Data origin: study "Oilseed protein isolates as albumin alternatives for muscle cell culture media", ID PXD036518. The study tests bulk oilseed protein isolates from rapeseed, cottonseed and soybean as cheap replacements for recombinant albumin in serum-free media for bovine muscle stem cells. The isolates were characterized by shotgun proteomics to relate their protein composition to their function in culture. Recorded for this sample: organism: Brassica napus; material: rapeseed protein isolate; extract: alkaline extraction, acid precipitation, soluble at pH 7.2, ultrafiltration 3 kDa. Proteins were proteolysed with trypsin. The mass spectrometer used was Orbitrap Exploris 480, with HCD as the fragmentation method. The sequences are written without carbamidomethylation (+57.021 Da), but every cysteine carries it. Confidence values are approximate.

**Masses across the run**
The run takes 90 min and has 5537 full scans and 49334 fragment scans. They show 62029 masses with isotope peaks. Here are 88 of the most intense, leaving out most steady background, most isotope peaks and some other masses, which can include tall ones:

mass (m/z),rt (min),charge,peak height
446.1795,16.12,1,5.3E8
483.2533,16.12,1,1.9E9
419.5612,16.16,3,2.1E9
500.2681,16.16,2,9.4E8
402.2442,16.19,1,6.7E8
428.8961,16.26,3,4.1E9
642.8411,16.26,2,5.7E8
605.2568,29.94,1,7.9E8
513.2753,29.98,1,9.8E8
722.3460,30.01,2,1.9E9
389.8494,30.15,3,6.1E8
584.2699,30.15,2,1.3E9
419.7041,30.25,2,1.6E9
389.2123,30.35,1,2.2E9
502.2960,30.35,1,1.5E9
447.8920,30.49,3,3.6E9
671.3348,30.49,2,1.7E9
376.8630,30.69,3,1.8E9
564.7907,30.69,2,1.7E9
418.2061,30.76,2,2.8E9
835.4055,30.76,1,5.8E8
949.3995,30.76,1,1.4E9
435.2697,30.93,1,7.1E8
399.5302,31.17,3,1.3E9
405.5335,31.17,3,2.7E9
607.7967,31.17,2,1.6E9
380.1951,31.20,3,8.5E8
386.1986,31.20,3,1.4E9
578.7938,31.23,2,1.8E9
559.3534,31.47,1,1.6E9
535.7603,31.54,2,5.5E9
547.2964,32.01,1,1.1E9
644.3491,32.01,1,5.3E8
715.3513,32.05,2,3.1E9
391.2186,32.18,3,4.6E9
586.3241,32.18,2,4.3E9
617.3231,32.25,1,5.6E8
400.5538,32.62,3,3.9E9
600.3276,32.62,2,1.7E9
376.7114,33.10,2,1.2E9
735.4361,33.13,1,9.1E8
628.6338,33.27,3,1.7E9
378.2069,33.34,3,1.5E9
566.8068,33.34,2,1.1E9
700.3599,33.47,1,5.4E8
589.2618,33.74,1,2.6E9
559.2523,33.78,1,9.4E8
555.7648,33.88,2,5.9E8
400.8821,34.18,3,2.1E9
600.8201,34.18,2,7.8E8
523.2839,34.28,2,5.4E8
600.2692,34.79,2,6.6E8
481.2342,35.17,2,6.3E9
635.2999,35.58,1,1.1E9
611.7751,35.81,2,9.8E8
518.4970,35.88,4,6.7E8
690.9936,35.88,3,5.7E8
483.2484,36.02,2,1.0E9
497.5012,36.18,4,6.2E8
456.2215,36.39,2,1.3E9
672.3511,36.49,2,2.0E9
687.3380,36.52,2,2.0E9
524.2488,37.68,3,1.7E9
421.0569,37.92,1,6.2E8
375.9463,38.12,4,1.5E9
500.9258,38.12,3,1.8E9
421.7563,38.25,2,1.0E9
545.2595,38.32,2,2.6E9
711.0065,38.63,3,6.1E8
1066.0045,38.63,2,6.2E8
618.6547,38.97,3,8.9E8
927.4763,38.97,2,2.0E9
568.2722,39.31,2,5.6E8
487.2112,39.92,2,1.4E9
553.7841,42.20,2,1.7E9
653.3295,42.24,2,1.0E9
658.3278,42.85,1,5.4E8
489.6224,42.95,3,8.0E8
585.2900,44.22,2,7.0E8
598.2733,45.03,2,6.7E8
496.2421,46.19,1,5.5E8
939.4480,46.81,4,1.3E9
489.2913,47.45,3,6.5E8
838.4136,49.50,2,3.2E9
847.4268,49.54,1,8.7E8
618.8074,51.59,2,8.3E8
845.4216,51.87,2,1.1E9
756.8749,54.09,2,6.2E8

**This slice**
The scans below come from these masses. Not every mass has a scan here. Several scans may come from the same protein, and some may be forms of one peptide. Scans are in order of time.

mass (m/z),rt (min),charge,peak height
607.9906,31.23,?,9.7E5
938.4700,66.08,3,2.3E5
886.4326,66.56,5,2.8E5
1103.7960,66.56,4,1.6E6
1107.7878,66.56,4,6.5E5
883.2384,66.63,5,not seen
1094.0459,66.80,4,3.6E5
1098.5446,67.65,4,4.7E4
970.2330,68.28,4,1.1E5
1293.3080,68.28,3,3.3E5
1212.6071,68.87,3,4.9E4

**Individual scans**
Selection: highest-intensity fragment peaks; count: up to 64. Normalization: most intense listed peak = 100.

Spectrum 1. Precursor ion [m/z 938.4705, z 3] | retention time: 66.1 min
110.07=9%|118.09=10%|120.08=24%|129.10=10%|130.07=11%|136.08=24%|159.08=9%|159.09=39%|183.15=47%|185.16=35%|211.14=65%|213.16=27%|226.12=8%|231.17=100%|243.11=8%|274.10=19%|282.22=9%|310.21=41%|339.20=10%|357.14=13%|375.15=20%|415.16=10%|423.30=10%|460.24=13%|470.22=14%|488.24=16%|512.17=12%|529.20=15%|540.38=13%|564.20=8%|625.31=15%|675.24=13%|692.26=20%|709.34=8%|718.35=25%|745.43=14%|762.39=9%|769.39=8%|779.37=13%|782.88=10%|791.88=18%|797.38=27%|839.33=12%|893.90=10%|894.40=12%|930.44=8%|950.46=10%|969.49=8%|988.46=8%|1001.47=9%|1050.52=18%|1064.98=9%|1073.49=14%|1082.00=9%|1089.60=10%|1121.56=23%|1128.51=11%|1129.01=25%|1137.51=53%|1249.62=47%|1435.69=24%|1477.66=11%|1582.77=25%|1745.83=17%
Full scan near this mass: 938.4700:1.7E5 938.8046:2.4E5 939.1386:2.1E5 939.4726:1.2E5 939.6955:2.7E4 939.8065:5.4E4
Matched peaks: 110.07 = Imm-H; 118.09 = y1; 120.08 = Imm-F; 136.08 = Imm-Y; 159.08 = b2; 159.09 = Imm-W; 183.15 = int PL-28; 211.14 = int PL; 213.16 = y2-18; 226.12 = int QP; 231.17 = y2; 243.11 = int NQ; 274.10 = b3; 310.21 = int PLV; 339.20 = int QPL; 357.14 = b4-18; 375.15 = b4; 415.16 = int DGNQ; 423.30 = int PLVI; 460.24 = a5; 470.22 = b5-18; 488.24 = b5; 540.38 = y5; 625.31 = b13^2; 709.34 = b14-18^2; 718.35 = b14^2; 769.39 = a8; 779.37 = b8-18; 782.88 = b15-18^2; 791.88 = b15^2; 797.38 = b8; 930.44 = b17^2; 1050.52 = b11; 1064.98 = b20-17^2; 1073.49 = b20^2; 1121.56 = b12; 1128.51 = b21-18^2; 1129.01 = b21-17^2; 1137.51 = b21^2; 1249.62 = b13; 1435.69 = b14; 1582.77 = b15; 1745.83 = b16
ID: TGDTIATHPGVAQWFYNDGNQPLVIV
Reliability: confident, 99%
Other possibilities: none close
Source protein: Cruciferin (CRUA, P11090) (or a close relative)

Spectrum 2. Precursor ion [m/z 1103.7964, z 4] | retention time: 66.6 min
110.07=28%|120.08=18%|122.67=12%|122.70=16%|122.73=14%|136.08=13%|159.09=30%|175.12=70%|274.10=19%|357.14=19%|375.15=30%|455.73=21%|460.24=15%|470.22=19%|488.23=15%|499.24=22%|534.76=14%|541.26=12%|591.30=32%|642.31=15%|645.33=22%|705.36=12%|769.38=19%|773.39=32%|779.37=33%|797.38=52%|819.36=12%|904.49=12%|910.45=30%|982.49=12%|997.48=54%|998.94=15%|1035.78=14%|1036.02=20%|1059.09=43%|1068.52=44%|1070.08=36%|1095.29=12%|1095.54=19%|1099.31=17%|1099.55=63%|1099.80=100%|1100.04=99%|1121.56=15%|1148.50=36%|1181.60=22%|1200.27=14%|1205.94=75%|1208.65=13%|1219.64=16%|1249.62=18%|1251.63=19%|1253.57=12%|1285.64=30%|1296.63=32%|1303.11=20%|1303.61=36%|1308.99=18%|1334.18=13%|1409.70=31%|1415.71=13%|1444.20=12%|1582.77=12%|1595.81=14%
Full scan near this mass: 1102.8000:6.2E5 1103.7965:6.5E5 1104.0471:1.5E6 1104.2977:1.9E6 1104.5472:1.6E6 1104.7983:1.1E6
Against scan 1, the neutral mass is about 1598.77 Da heavier. Shared peaks include scan 1's b3, b4, b5, b8, b12, b13 and b15.
Matched peaks: 110.07 = Imm-H; 120.08 = Imm-F; 136.08 = Imm-Y; 159.09 = Imm-W; 175.12 = y1; 274.10 = b3; 357.14 = b4-18; 375.15 = b4; 455.73 = y7^2; 460.24 = a5; 470.22 = b5-18; 488.23 = b5; 499.24 = y8^2; 534.76 = y9^2; 541.26 = b6-18; 591.30 = y10^2; 642.31 = b7-18; 645.33 = y5; 705.36 = y12^2; 769.38 = a8; 773.39 = y6; 779.37 = b8-18; 797.38 = b8; 904.49 = y16^2; 910.45 = y7; 997.48 = y8; 998.94 = b18^2; 1059.09 = y19^2; 1068.52 = y9; 1099.55 = p-17^4; 1099.80 = p-17^4 13C; 1100.04 = p-17^4 13C2; 1121.56 = b12; 1148.50 = b21^2; 1181.60 = y10; 1205.94 = y32^3; 1208.65 = y22^2; 1249.62 = b13; 1251.63 = y33^3; 1253.57 = b23^2; 1296.63 = y11; 1303.11 = b24^2; 1303.61 = b24^2 13C; 1308.99 = y35^3; 1334.18 = y24^2; 1409.70 = y12; 1415.71 = y25^2; 1444.20 = b27-17^2; 1582.77 = b15; 1595.81 = y14
ID: TGDTIATHPGVAQWFYNDGNQPLVIVSVLDLASHQNQLDR with a sodium ion in place of a proton (+21.982 Da); the site is not settled
Reliability: probable, 90%
Other possibilities: none close
Source protein: Cruciferin (CRUA, P11090) (or a close relative)

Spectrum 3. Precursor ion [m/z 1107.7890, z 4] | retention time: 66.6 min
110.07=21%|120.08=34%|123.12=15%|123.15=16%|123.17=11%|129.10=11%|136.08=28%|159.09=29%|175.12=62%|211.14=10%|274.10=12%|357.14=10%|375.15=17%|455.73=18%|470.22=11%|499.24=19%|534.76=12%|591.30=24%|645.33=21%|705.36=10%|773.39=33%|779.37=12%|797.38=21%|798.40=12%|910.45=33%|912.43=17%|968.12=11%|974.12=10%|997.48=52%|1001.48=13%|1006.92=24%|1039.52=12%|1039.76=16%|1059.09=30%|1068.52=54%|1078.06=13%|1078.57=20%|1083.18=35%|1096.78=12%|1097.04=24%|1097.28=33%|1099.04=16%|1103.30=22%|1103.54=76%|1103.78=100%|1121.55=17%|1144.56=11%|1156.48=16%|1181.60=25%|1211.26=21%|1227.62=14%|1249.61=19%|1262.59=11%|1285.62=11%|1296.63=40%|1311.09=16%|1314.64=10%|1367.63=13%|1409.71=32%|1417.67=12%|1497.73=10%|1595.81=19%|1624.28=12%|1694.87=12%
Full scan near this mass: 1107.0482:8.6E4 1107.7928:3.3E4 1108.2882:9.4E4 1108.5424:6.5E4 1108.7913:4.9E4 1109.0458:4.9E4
Matched peaks: 110.07 = Imm-H; 120.08 = Imm-F; 136.08 = Imm-Y; 159.09 = Imm-W; 175.12 = y1; 211.14 = int PL; 274.10 = b3; 357.14 = b4-18; 375.15 = b4; 455.73 = y7^2; 470.22 = b5-18; 499.24 = y8^2; 534.76 = y9^2; 591.30 = y10^2; 645.33 = y5; 705.36 = y12^2; 773.39 = y6; 779.37 = b8-18; 797.38 = b8; 910.45 = y7; 997.48 = y8; 1006.92 = b18^2; 1039.52 = y37^4; 1039.76 = y37^4 13C; 1059.09 = y19^2; 1068.52 = y9; 1103.54 = p-17^4; 1103.78 = p-17^4 13C; 1121.55 = b12; 1156.48 = b21^2; 1181.60 = y10; 1211.26 = y32^3; 1249.61 = b13; 1296.63 = y11; 1311.09 = b24^2; 1367.63 = b25^2; 1409.71 = y12; 1595.81 = y14; 1624.28 = b30^2; 1694.87 = y15
ID: TGDTIATHPGVAQWFYNDGNQPLVIVSVLDLASHQNQLDR plus a potassium ion in place of a proton (+37.956 Da), site not determined
Reliability: possible, 40%
Other possibilities: none close
Source protein: Cruciferin (CRUA, P11090) (or a close relative), if the peptide is right

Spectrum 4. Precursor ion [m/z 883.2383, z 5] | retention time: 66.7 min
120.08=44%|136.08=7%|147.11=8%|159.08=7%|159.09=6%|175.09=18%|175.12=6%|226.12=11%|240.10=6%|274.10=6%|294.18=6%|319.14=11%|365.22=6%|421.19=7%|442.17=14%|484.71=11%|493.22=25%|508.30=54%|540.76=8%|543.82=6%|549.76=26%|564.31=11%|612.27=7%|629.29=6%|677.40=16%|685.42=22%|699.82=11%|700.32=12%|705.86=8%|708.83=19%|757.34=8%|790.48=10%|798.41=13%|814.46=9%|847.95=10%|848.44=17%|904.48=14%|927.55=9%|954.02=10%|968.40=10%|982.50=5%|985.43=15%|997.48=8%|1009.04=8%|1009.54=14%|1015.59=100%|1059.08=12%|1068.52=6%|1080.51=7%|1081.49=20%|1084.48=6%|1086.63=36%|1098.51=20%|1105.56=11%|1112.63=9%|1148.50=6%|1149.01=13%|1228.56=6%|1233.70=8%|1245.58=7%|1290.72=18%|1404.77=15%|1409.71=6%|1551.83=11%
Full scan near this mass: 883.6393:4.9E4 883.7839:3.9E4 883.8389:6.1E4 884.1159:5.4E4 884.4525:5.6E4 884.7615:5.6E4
Matched peaks: 120.08 = Imm-F; 136.08 = Imm-Y; 159.08 = b2; 159.09 = Imm-W; 175.12 = y1; 274.10 = b3; 798.41 = y14^2; 847.95 = y15^2; 848.44 = y15^2 13C; 904.48 = y16^2; 954.02 = y17^2; 997.48 = y8; 1059.08 = y19^2; 1068.52 = y9; 1084.48 = b20^2; 1148.50 = b21^2; 1149.01 = b21^2 13C; 1409.71 = y12
ID: TGDTIATHPGVAQWFYNDGNQPLVIVSVLDLASHQNQLDR with a sodium ion in place of a proton (+21.982 Da); the site is not settled
Reliability: possible, 40%
Other possibilities: none close
Source protein: Cruciferin (CRUA, P11090) (or a close relative), if the peptide is right

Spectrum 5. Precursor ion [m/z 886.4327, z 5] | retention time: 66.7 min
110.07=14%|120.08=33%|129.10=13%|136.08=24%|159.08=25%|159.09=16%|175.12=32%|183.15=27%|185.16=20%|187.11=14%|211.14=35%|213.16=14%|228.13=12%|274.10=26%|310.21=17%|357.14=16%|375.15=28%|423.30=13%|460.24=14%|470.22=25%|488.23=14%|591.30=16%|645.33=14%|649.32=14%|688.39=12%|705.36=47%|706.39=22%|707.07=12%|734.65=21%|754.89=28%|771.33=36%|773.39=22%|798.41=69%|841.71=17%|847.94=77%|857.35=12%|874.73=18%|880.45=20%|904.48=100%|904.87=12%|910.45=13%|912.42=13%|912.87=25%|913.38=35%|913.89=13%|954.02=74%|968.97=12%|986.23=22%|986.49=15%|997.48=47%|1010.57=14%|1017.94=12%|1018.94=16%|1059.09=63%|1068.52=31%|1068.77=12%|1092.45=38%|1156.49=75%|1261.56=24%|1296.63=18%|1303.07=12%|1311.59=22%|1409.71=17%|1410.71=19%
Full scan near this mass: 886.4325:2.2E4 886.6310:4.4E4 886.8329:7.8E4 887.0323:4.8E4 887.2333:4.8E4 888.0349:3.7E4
Relative to scan 2, this peptide measures about 15.97 Da heavier. Shared peaks include that scan's y8, y9, y10^2, y11, y12, y12^2, y16^2 and y19^2. Shifted by that mass, divided by the ion's charge: scan 2's b21^2 to 1156.49, b23^2 to 1261.56.
Matched peaks: 110.07 = Imm-H; 120.08 = Imm-F; 136.08 = Imm-Y; 159.08 = b2; 159.09 = Imm-W; 175.12 = y1; 183.15 = int PL-28; 185.16 = int LV-28; 187.11 = int VS; 211.14 = int PL; 213.16 = int LV; 228.13 = int GVA; 274.10 = b3; 310.21 = int PLV; 357.14 = b4-18; 375.15 = b4; 423.30 = int PLVI; 460.24 = a5; 470.22 = b5-18; 488.23 = b5; 591.30 = y10^2; 645.33 = y5; 705.36 = y12^2; 706.39 = y19^3; 754.89 = y13^2; 773.39 = y6; 798.41 = y14^2; 847.94 = y15^2; 904.48 = y16^2; 910.45 = y7; 954.02 = y17^2; 997.48 = y8; 1010.57 = y18^2; 1059.09 = y19^2; 1068.52 = y9; 1092.45 = b20^2; 1156.49 = b21^2; 1261.56 = b23^2; 1296.63 = y11; 1409.71 = y12; 1410.71 = y12 13C
ID: TGDTIATHPGVAQWFYNDGNQPLVIVSVLDLASHQNQLDR with a potassium ion in place of a proton (+37.956 Da) (unlocalised)
Reliability: probable, 90%
Other possibilities: none close
Source protein: Cruciferin (CRUA, P11090) (or a close relative)

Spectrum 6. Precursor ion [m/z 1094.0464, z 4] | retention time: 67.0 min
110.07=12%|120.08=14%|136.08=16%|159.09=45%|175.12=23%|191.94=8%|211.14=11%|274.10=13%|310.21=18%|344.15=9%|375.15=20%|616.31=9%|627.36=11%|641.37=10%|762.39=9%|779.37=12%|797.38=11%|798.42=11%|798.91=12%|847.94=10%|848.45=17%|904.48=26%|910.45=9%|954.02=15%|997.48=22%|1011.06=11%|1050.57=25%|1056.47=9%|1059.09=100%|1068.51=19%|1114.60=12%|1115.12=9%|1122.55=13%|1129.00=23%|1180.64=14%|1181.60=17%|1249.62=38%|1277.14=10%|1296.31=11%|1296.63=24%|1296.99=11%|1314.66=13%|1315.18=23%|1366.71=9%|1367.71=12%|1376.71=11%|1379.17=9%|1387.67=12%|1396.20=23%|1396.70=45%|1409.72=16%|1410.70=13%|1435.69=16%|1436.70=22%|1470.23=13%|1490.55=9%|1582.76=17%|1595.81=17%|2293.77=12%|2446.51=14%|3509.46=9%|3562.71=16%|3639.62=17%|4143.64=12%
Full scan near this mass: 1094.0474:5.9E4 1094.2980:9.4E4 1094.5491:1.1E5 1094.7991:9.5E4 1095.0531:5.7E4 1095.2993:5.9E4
Against scan 2, the neutral mass is about 39.00 Da lighter. The peaks in common include that scan's y8, y9, y10, y11, y12, y14, y16^2 and y19^2. Moved by the same mass, divided by the ion's charge: that scan's b21^2 to 1129.00, y24^2 to 1314.66, y25^2 to 1396.20.
Matched peaks: 110.07 = Imm-H; 120.08 = Imm-F; 136.08 = Imm-Y; 159.09 = Imm-W; 175.12 = y1; 211.14 = int PL; 274.10 = b3; 310.21 = int PLV; 375.15 = b4; 616.31 = b13-18^2; 779.37 = b8-18; 797.38 = b8; 847.94 = y15^2; 848.45 = y15^2 13C; 904.48 = y16^2; 910.45 = y7; 954.02 = y17^2; 997.48 = y8; 1050.57 = y19-17^2; 1059.09 = y19^2; 1068.51 = y9; 1114.60 = y20^2; 1129.00 = b21^2; 1181.60 = y10; 1249.62 = b13; 1296.63 = y11; 1314.66 = y24^2; 1396.20 = y25^2; 1396.70 = y25^2 13C; 1409.72 = y12; 1435.69 = b14; 1436.70 = b14 13C; 1582.76 = b15; 1595.81 = y14
ID: TGDTIATHPGVAQWFYNDGNQ(-nh3)PLVIVSVLDLASHQNQLDR
Reliability: possible, 55%
Other possibilities: TGDTIATHPGVAQWFYN(-nh3)DGNQPLVIVSVLDLASHQNQLDR (unlikely, 10%); TGDTIATHPGVAQWFYNDGN(-nh3)QPLVIVSVLDLASHQNQLDR (unlikely, 10%)
Source protein: Cruciferin (CRUA, P11090) (or a close relative), if the peptide is right

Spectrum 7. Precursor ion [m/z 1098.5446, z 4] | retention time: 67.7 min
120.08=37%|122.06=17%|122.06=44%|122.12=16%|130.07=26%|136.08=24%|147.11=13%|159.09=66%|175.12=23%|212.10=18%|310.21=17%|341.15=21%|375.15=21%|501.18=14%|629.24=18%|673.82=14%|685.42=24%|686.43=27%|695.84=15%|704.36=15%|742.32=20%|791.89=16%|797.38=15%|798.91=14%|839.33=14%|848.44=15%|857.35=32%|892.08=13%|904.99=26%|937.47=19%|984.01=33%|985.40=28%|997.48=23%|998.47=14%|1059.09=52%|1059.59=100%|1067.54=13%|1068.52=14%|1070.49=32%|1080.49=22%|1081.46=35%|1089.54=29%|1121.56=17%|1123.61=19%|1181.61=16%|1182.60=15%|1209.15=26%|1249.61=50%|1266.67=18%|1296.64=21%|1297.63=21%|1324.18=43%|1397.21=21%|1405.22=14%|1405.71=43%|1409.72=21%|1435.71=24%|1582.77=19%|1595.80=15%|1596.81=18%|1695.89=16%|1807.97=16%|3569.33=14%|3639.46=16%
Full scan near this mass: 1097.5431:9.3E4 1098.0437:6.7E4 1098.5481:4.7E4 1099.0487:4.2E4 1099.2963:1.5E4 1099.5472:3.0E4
Matched peaks: nothing assigned
ID: no reliable match

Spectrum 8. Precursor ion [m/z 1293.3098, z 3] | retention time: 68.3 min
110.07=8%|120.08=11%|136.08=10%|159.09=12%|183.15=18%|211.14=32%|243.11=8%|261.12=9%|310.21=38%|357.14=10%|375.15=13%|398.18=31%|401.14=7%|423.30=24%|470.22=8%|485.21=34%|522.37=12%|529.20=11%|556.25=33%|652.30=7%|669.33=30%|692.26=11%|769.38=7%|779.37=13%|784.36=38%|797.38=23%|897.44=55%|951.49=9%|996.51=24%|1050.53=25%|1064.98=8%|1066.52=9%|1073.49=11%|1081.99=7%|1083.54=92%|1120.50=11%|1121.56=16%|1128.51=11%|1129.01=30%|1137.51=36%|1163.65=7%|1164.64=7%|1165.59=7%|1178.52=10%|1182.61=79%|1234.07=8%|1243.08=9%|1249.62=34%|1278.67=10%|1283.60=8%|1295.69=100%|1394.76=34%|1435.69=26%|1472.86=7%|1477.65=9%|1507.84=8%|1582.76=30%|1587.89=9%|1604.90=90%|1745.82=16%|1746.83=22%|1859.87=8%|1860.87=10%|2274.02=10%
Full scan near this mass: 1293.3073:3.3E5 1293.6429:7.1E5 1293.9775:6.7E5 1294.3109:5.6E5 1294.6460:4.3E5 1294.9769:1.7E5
Against scan 1, this peptide measures about 1064.52 Da heavier. Shared peaks include that scan's b11, b12, b13, b14, b15, b16, b20^2 and b21^2. Shifted by that mass: scan 1's y1 to 1182.61 (y11 here), y2 to 1295.69 (y12 here), y5 to 1604.90 (y15 here).
Matched peaks: 110.07 = Imm-H; 120.08 = Imm-F; 136.08 = Imm-Y; 159.09 = Imm-W; 183.15 = int PL-28; 211.14 = int PL; 243.11 = y4^2; 261.12 = y2; 310.21 = int PLV; 357.14 = b4-18; 375.15 = b4; 398.18 = y3; 401.14 = int NDGN; 423.30 = int PLVI; 470.22 = b5-18; 485.21 = y4; 522.37 = int PLVIV; 556.25 = y5; 652.30 = y6-17; 669.33 = y6; 769.38 = a8; 779.37 = b8-18; 784.36 = y7; 797.38 = b8; 897.44 = y8; 996.51 = y9; 1050.53 = b11; 1064.98 = b20-17^2; 1066.52 = y10-17; 1073.49 = b20^2; 1083.54 = y10; 1121.56 = b12; 1128.51 = b21-18^2; 1129.01 = b21-17^2; 1137.51 = b21^2; 1165.59 = y11-17; 1182.61 = y11; 1234.07 = b23-17^2; 1249.62 = b13; 1278.67 = y12-17; 1283.60 = b24-17^2; 1295.69 = y12; 1394.76 = y13; 1435.69 = b14; 1507.84 = y14; 1582.76 = b15; 1604.90 = y15; 1745.82 = b16; 1746.83 = b16 13C; 1859.87 = b17; 1860.87 = b17 13C; 2274.02 = b21
ID: TGDTIATHPGVAQWFYNDGNQPLVIVSVLDLASHQN
Reliability: confident, 99%
Other possibilities: none close
Source protein: Cruciferin (CRUA, P11090) (or a close relative)

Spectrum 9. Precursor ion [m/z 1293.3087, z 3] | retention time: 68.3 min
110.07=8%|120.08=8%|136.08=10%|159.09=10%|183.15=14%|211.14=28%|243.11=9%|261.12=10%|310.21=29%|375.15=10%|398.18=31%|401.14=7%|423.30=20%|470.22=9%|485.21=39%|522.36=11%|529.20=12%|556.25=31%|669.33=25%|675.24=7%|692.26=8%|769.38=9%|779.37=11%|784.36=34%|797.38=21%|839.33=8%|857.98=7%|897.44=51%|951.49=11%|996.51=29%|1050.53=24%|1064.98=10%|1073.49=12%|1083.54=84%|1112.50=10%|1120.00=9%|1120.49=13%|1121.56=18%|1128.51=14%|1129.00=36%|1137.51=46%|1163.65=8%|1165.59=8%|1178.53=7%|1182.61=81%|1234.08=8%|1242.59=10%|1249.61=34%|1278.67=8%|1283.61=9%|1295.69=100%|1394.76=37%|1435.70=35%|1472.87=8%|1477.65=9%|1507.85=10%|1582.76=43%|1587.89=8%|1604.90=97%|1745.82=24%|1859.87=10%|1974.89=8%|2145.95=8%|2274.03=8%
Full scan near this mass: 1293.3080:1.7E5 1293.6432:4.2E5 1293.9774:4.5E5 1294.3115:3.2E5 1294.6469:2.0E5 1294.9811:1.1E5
The same precursor as scan 8 and at about the same time. The peaks in common include scan 8's y8, y9, y10, y11, y12, y13, y14 and y15.
Matched peaks: 110.07 = Imm-H; 120.08 = Imm-F; 136.08 = Imm-Y; 159.09 = Imm-W; 183.15 = int PL-28; 211.14 = int PL; 243.11 = y4^2; 261.12 = y2; 310.21 = int PLV; 375.15 = b4; 398.18 = y3; 401.14 = int NDGN; 423.30 = int PLVI; 470.22 = b5-18; 485.21 = y4; 522.36 = int PLVIV; 556.25 = y5; 669.33 = y6; 769.38 = a8; 779.37 = b8-18; 784.36 = y7; 797.38 = b8; 857.98 = y16-18^2; 897.44 = y8; 996.51 = y9; 1050.53 = b11; 1064.98 = b20-17^2; 1073.49 = b20^2; 1083.54 = y10; 1121.56 = b12; 1128.51 = b21-18^2; 1129.00 = b21-17^2; 1137.51 = b21^2; 1165.59 = y11-17; 1182.61 = y11; 1234.08 = b23-17^2; 1242.59 = b23^2; 1249.61 = b13; 1278.67 = y12-17; 1283.61 = b24-17^2; 1295.69 = y12; 1394.76 = y13; 1435.70 = b14; 1507.85 = y14; 1582.76 = b15; 1604.90 = y15; 1745.82 = b16; 1859.87 = b17; 1974.89 = b18; 2145.95 = b20; 2274.03 = b21
ID: TGDTIATHPGVAQWFYNDGNQPLVIVSVLDLASHQN
Reliability: confident, 99%
Other possibilities: none close
Source protein: Cruciferin (CRUA, P11090) (or a close relative)

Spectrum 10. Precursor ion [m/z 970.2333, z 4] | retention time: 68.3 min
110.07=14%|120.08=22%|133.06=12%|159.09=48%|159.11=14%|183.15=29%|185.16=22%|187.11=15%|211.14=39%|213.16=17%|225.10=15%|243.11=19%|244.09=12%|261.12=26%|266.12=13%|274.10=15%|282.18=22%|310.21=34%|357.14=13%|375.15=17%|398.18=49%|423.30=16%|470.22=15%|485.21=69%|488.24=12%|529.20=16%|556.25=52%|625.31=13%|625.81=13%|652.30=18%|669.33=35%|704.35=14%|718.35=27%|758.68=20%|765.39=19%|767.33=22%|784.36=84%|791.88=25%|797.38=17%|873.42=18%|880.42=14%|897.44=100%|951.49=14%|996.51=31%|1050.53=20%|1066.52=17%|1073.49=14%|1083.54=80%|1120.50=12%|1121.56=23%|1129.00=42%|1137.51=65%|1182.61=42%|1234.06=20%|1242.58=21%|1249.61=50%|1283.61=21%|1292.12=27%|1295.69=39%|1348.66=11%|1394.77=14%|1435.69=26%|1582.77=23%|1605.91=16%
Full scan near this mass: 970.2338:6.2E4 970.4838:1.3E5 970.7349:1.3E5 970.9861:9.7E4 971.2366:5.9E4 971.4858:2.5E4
The same neutral mass as scan 9, in a different charge state and at about the same time. The peaks in common include scan 9's y6, y7, y8, y9, y10, y11, y12 and y13.
Matched peaks: 110.07 = Imm-H; 120.08 = Imm-F; 133.06 = y1; 159.09 = Imm-W; 159.11 = int VS-28; 183.15 = int PL-28; 185.16 = int LV-28; 187.11 = int VS; 211.14 = int PL; 213.16 = int LV; 225.10 = int SH; 243.11 = y4^2; 244.09 = y2-17; 261.12 = y2; 266.12 = int HQ; 274.10 = b3; 310.21 = int PLV; 357.14 = b4-18; 375.15 = b4; 398.18 = y3; 423.30 = int PLVI; 470.22 = b5-18; 485.21 = y4; 488.24 = b5; 556.25 = y5; 625.31 = b13^2; 625.81 = b13^2 13C; 652.30 = y6-17; 669.33 = y6; 718.35 = b14^2; 767.33 = y7-17; 784.36 = y7; 791.88 = b15^2; 797.38 = b8; 873.42 = b16^2; 880.42 = y8-17; 897.44 = y8; 996.51 = y9; 1050.53 = b11; 1066.52 = y10-17; 1073.49 = b20^2; 1083.54 = y10; 1121.56 = b12; 1129.00 = b21-17^2; 1137.51 = b21^2; 1182.61 = y11; 1234.06 = b23-17^2; 1242.58 = b23^2; 1249.61 = b13; 1283.61 = b24-17^2; 1292.12 = b24^2; 1295.69 = y12; 1348.66 = b25^2; 1394.77 = y13; 1435.69 = b14; 1582.77 = b15
ID: TGDTIATHPGVAQWFYNDGNQPLVIVSVLDLASHQN
Reliability: confident, 99%
Other possibilities: none close
Source protein: Cruciferin (CRUA, P11090) (or a close relative)

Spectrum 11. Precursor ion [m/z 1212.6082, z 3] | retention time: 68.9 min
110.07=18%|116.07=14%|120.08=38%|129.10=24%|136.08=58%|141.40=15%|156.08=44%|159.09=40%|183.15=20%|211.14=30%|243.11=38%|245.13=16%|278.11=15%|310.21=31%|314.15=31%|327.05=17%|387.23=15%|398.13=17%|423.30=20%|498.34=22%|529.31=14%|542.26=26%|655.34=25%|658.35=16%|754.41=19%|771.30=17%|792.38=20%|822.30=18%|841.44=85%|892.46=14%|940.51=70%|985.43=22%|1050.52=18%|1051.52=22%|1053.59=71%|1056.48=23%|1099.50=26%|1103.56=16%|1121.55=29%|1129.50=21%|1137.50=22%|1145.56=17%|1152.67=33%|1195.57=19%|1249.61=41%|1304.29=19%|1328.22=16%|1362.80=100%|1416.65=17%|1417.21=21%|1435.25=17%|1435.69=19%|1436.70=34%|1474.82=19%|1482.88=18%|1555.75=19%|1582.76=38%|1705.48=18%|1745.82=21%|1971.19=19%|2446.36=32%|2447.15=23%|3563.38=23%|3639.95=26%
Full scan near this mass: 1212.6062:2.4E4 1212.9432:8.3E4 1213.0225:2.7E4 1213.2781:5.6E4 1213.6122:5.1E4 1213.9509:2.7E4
Relative to scan 10, the neutral mass is about 242.10 Da lighter. The peaks in common include that scan's b11, b12, b13, b14, b15 and b21^2. Moved by the same mass: scan 10's y3 to 156.08 (y1 here), y4 to 243.11 (y2 here), y5 to 314.15 (y3 here), y7 to 542.26 (y5 here), y8 to 655.34 (y6 here).
Matched peaks: 110.07 = Imm-H; 120.08 = Imm-F; 136.08 = Imm-Y; 156.08 = y1; 159.09 = Imm-W; 183.15 = int PL-28; 211.14 = int PL; 243.11 = y2; 278.11 = int YN; 310.21 = int PLV; 314.15 = y3; 387.23 = int TIAT; 423.30 = int PLVI; 542.26 = y5; 655.34 = y6; 754.41 = y7; 841.44 = y8; 940.51 = y9; 1050.52 = b11; 1051.52 = b11 13C; 1053.59 = y10; 1103.56 = b12-18; 1121.55 = b12; 1137.50 = b21^2; 1152.67 = y11; 1249.61 = b13; 1362.80 = y13; 1435.69 = b14; 1582.76 = b15; 1745.82 = b16
ID: TGDTIATHPGVAQWFYNDGNQPLVIVSVLDLASH
Reliability: confident, 99%
Other possibilities: none close
Source protein: Cruciferin (CRUA, P11090) (or a close relative)

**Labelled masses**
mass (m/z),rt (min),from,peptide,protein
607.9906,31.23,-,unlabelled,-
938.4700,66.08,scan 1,TGDTIATHPGVAQWFYNDGNQPLVIV,CRUA (or a close relative)
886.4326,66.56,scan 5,"TGDTIATHPGVAQWFYNDGNQPLVIVSVLDLASHQNQLDR plus a potassium ion in place of a proton (+37.956 Da), site not determined",CRUA (or a close relative)
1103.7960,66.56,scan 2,TGDTIATHPGVAQWFYNDGNQPLVIVSVLDLASHQNQLDR with a sodium ion in place of a proton (+21.982 Da) (unlocalised),CRUA (or a close relative)
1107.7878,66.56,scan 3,TGDTIATHPGVAQWFYNDGNQPLVIVSVLDLASHQNQLDR with a potassium ion in place of a proton (+37.956 Da); the site is not settled (only a guess),"CRUA (or a close relative), if the peptide is right"
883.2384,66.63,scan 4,"TGDTIATHPGVAQWFYNDGNQPLVIVSVLDLASHQNQLDR plus a sodium ion in place of a proton (+21.982 Da), site not determined (only a guess)","CRUA (or a close relative), if the peptide is right"
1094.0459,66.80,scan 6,TGDTIATHPGVAQWFYNDGNQ(-nh3)PLVIVSVLDLASHQNQLDR (uncertain),"CRUA (or a close relative), if the peptide is right"
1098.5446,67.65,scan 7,unlabelled,-
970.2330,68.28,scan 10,TGDTIATHPGVAQWFYNDGNQPLVIVSVLDLASHQN,CRUA (or a close relative)
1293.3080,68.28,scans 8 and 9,TGDTIATHPGVAQWFYNDGNQPLVIVSVLDLASHQN,CRUA (or a close relative)
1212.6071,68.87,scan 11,TGDTIATHPGVAQWFYNDGNQPLVIVSVLDLASH,CRUA (or a close relative)

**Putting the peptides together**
- Scans 1, 2, 5, 8, 9, 10 and 11: 4 peptides of Cruciferin (CRUA, P11090). These scans cover residues 173-212 of its 488 residues. Each could also come from a close relative. Scans 3, 4 and 6 may belong here too.